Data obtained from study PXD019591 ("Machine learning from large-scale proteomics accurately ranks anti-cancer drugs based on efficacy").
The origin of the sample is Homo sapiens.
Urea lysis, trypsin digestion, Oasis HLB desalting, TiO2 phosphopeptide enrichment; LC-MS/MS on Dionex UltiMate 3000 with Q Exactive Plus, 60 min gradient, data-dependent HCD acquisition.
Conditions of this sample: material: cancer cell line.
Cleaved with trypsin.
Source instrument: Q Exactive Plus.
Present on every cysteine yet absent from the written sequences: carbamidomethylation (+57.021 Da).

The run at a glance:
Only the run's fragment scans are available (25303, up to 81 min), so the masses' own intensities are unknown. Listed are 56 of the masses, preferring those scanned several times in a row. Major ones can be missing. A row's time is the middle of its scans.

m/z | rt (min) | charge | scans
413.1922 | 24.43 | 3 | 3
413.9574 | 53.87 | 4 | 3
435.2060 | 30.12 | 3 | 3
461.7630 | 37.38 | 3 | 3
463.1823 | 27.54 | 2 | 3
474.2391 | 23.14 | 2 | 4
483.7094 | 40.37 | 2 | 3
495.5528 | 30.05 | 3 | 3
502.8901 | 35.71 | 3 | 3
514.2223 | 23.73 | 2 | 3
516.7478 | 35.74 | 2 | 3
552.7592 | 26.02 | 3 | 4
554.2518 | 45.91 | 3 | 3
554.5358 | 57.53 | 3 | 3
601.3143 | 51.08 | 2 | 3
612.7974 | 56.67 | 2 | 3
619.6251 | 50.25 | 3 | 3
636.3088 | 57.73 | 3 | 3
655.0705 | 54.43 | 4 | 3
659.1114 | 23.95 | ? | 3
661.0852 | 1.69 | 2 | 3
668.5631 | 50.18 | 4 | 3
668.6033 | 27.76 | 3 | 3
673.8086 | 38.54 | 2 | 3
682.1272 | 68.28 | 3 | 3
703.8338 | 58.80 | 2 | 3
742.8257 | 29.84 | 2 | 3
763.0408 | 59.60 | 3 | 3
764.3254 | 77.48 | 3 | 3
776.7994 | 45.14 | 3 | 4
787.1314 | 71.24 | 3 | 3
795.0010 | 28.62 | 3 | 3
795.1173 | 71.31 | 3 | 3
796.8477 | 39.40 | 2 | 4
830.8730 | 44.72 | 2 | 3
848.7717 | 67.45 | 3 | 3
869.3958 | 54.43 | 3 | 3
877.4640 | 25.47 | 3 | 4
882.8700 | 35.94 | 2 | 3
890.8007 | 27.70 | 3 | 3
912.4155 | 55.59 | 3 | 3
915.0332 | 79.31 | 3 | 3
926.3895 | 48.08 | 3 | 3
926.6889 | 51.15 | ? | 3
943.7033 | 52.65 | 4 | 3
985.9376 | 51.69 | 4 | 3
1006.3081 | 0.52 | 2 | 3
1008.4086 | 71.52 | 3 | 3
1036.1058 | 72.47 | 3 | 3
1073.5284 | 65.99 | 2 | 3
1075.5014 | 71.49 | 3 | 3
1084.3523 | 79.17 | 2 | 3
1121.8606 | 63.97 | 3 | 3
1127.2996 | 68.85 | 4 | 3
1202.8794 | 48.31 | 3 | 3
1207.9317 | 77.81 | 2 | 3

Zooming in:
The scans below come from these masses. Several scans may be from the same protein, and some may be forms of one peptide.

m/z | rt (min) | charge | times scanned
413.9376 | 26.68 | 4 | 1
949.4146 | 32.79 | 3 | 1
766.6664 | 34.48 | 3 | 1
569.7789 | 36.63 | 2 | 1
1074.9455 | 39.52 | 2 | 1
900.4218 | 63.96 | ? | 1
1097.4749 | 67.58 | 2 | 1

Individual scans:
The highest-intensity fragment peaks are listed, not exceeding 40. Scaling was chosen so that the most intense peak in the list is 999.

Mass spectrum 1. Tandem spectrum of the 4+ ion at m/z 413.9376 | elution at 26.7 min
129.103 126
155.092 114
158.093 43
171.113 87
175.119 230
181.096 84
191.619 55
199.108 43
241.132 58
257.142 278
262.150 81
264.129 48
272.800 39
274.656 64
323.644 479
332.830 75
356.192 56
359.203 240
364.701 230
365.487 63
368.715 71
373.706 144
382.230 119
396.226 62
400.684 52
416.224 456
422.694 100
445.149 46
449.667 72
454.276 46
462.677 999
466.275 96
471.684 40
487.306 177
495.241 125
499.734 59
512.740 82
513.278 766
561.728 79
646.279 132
Possible identities: {"RRS[Phospho]PS[Phospho]PTPTPGPSR": "very high, 98%"}
Matched peaks:
129.103 126 none
155.092 114 none
158.093 43 y1-17
171.113 87 internal-PT-28
175.119 230 y1
181.096 84 internal-PT-18
191.619 55 b3-98^2
199.108 43 internal-PT
241.132 58 none
257.142 278 y5^2
262.150 81 y2
264.129 48 none
272.800 39 none
274.656 64 none
323.644 479 b5-98^2
332.830 75 none
356.192 56 y7^2
359.203 240 y3
364.701 230 none
365.487 63 none
368.715 71 none
373.706 144 none
382.230 119 b3-98
396.226 62 none
400.684 52 none
416.224 456 y4
422.694 100 b7-98^2
445.149 46 none
449.667 72 none
454.276 46 none
462.677 999 b7-18^2
466.275 96 none
471.684 40 b7^2
487.306 177 none
495.241 125 none
499.734 59 none
512.740 82 none
513.278 766 y5
561.728 79 b9-18^2
646.279 132 b5-98

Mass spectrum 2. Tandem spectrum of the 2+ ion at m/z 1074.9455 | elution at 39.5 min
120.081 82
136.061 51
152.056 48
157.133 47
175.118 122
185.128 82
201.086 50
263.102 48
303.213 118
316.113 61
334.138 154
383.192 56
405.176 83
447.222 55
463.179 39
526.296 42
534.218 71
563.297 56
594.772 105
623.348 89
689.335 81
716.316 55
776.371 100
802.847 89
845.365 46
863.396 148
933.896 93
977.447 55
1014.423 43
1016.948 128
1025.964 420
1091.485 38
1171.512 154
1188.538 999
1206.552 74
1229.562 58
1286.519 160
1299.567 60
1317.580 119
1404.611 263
Possible identities: {"IAFDAESEPNNSSGS[Phospho]MEKR": "high, 85%", "IAFDAESEPNNSS[Phospho]GSMEKR": "very low, 10%"}
Matched peaks, taking the likeliest candidate:
120.081 82 F immonium
136.061 51 none
152.056 48 none
157.133 47 a2
175.118 122 y1
185.128 82 b2
201.086 50 internal-AE
263.102 48 internal-FD
303.213 118 y2
316.113 61 internal-DAE
334.138 154 internal-AFD
383.192 56 none
405.176 83 internal-AFDA
447.222 55 b4
463.179 39 internal-FDAE
526.296 42 none
534.218 71 none
563.297 56 y4
594.772 105 y11-98^2
623.348 89 none
689.335 81 y6-98
716.316 55 b7-18
776.371 100 y7-98
802.847 89 y15-98^2
845.365 46 b8-18
863.396 148 y8-98
933.896 93 y17-98^2
977.447 55 y9-98
1014.423 43 none
1016.948 128 none
1025.964 420 precursor-98^2
1091.485 38 y10-98
1171.512 154 none
1188.538 999 none
1206.552 74 none
1229.562 58 none
1286.519 160 y11
1299.567 60 none
1317.580 119 y12-98
1404.611 263 y13-98

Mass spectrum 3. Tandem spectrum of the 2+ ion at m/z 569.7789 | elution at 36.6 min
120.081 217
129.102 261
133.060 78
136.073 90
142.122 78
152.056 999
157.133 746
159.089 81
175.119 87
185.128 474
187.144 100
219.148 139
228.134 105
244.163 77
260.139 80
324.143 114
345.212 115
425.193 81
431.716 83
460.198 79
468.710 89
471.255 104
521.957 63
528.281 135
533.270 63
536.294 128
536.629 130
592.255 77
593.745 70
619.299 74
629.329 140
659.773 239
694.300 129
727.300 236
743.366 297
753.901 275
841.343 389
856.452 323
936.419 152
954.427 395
Possible identities: {"AILNGTGS[Phospho]PTK": "high, 85%", "other": "very low, 15%"}
Matched peaks:
120.081 217 none
129.102 261 y1-18
133.060 78 none
136.073 90 none
142.122 78 none
152.056 999 none
157.133 746 a2
159.089 81 none
175.119 87 none
185.128 474 b2
187.144 100 none
219.148 139 none
228.134 105 internal-LN
244.163 77 none
260.139 80 none
324.143 114 none
345.212 115 y3
425.193 81 none
431.716 83 none
460.198 79 none
468.710 89 y9-18^2
471.255 104 y5-98
521.957 63 none
528.281 135 none
533.270 63 none
536.294 128 none
536.629 130 none
592.255 77 none
593.745 70 none
619.299 74 none
629.329 140 y7-98
659.773 239 none
694.300 129 none
727.300 236 y7
743.366 297 y8-98
753.901 275 none
841.343 389 y8
856.452 323 y9-98
936.419 152 y9-18
954.427 395 y9

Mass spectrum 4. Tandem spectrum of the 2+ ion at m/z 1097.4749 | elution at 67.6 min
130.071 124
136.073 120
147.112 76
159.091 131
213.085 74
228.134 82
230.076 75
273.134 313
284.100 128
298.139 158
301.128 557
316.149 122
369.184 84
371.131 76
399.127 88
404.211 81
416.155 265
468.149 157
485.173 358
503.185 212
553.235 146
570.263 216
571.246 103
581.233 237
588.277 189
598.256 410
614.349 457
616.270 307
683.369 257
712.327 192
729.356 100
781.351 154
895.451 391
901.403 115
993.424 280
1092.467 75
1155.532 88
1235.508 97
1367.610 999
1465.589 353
Possible identities: {"NWDSLIPDEMPDS[Phospho]PIQEK": "very high, 99%"}
Matched peaks:
130.071 124 none
136.073 120 none
147.112 76 y1
159.091 131 W immonium
213.085 74 internal-PD
228.134 82 none
230.076 75 none
273.134 313 a2
284.100 128 b2-17
298.139 158 internal-DSL-18
301.128 557 b2
316.149 122 internal-DSL
369.184 84 none
371.131 76 none
399.127 88 b3-17
404.211 81 y3
416.155 265 b3
468.149 157 none
485.173 358 b4-18
503.185 212 b4
553.235 146 none
570.263 216 none
571.246 103 none
581.233 237 none
588.277 189 a5
598.256 410 b5-18
614.349 457 y5
616.270 307 b5
683.369 257 y6-98
712.327 192 b6-17
729.356 100 b6
781.351 154 y6
895.451 391 y8-98
901.403 115 none
993.424 280 y8
1092.467 75 none
1155.532 88 y10-98
1235.508 97 y10-18
1367.610 999 y12-98
1465.589 353 y12

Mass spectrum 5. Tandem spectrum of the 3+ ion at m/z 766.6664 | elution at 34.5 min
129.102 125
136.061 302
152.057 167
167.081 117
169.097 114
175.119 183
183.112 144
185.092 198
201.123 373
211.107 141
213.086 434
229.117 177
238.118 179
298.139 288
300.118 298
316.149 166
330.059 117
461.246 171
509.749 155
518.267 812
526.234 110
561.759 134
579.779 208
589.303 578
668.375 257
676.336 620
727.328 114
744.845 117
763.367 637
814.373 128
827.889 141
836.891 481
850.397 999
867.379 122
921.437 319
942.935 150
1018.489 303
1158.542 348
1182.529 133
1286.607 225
Possible identities: {"EVSPDPSTTGAAS[Phospho]PASSSAGGSAAR": "very high, 98%"}
Matched peaks:
129.102 125 none
136.061 302 none
152.057 167 none
167.081 117 internal-SP-18
169.097 114 internal-PA
175.119 183 y1
183.112 144 none
185.092 198 internal-SP
201.123 373 a2
211.107 141 b2-18
213.086 434 internal-PD
229.117 177 b2
238.118 179 none
298.139 288 b3-18
300.118 298 internal-SPD
316.149 166 b3
330.059 117 none
461.246 171 y5
509.749 155 y12^2
518.267 812 y6
526.234 110 none
561.759 134 none
579.779 208 y14-98^2
589.303 578 y7
668.375 257 none
676.336 620 y8
727.328 114 none
744.845 117 none
763.367 637 y9
814.373 128 none
827.889 141 none
836.891 481 y20-98^2
850.397 999 y10
867.379 122 none
921.437 319 y11
942.935 150 y22-98^2
1018.489 303 y12
1158.542 348 y14-98
1182.529 133 b13-98
1286.607 225 y16-98

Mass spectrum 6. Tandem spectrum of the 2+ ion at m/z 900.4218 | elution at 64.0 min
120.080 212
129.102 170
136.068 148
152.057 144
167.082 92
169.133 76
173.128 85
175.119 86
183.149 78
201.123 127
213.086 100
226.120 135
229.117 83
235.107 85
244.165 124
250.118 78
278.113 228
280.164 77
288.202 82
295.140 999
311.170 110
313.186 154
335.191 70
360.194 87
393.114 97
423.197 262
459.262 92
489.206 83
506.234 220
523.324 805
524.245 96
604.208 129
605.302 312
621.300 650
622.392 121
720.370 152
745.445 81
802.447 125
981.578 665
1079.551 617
Possible identities: {"S[Phospho]PQQTVPYVVPLS[Phospho]PK": "very high, 99%"}
Matched peaks:
120.080 212 none
129.102 170 y1-18
136.068 148 none
152.057 144 none
167.082 92 b2-98
169.133 76 none
173.128 85 internal-TV-28
175.119 86 none
183.149 78 none
201.123 127 internal-TV
213.086 100 none
226.120 135 internal-PQ
229.117 83 none
235.107 85 none
244.165 124 y2
250.118 78 none
278.113 228 none
280.164 77 none
288.202 82 none
295.140 999 b3-98
311.170 110 none
313.186 154 y3-98
335.191 70 none
360.194 87 none
393.114 97 b3
423.197 262 b4-98
459.262 92 internal-VPYV
489.206 83 none
506.234 220 y4-18
523.324 805 y5-98
524.245 96 y4
604.208 129 b5-18
605.302 312 none
621.300 650 y5
622.392 121 y6-98
720.370 152 y6
745.445 81 none
802.447 125 none
981.578 665 y9-98
1079.551 617 y9

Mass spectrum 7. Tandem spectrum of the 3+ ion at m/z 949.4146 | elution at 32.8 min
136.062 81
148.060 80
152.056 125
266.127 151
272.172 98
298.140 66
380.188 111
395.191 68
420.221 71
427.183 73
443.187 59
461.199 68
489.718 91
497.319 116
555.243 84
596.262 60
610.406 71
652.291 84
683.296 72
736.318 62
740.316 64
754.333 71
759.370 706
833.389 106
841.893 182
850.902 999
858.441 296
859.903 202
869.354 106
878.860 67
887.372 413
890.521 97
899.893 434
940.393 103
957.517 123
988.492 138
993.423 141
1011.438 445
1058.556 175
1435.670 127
Possible identities: {"SPSPGPNHTSNSS[Phospho]N[Deamidated]ASNATVVPQNSSAR": "very low, 20%", "SPSPGPN[Deamidated]HTSNSS[Phospho]NASNATVVPQNSSAR": "very low, 15%", "SPSPGPNHTSNSS[Phospho]NASN[Deamidated]ATVVPQNSSAR": "very low, 10%", "SPSPGPNHTSN[Deamidated]SS[Phospho]NASNATVVPQNSSAR": "very low, 10%", "other": "low, 45%"}
Matched peaks, taking the likeliest candidate:
136.062 81 none
148.060 80 none
152.056 125 none
266.127 151 none
272.172 98 none
298.140 66 none
380.188 111 y7^2
395.191 68 none
420.221 71 y4
427.183 73 none
443.187 59 none
461.199 68 none
489.718 91 none
497.319 116 none
555.243 84 none
596.262 60 none
610.406 71 none
652.291 84 none
683.296 72 none
736.318 62 none
740.316 64 none
754.333 71 none
759.370 706 y7
833.389 106 none
841.893 182 none
850.902 999 none
858.441 296 y8
859.903 202 none
869.354 106 none
878.860 67 none
887.372 413 none
890.521 97 none
899.893 434 none
940.393 103 none
957.517 123 y9
988.492 138 none
993.423 141 none
1011.438 445 none
1058.556 175 y10
1435.670 127 none

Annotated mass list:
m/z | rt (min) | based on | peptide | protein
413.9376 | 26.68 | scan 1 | RRS[Phospho]PS[Phospho]PTPTPGPSR | CENPA
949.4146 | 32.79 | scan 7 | SPSPGPNHTSNSS[Phospho]N[Deamidated]ASNATVVPQNSSAR (only a guess) | WAC, if the peptide is right
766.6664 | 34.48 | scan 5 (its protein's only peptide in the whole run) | EVSPDPSTTGAAS[Phospho]PASSSAGGSAAR | GATA2 (rests on one peptide)
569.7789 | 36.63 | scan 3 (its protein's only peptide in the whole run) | AILNGTGS[Phospho]PTK | MAP7D3 (rests on one peptide)
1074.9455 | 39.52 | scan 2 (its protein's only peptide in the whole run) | IAFDAESEPNNSSGS[Phospho]MEKR (site uncertain) | ELMO1 (rests on one peptide)
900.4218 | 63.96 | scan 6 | S[Phospho]PQQTVPYVVPLS[Phospho]PK | SCML2
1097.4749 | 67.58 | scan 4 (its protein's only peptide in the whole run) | NWDSLIPDEMPDS[Phospho]PIQEK | PCNT (rests on one peptide)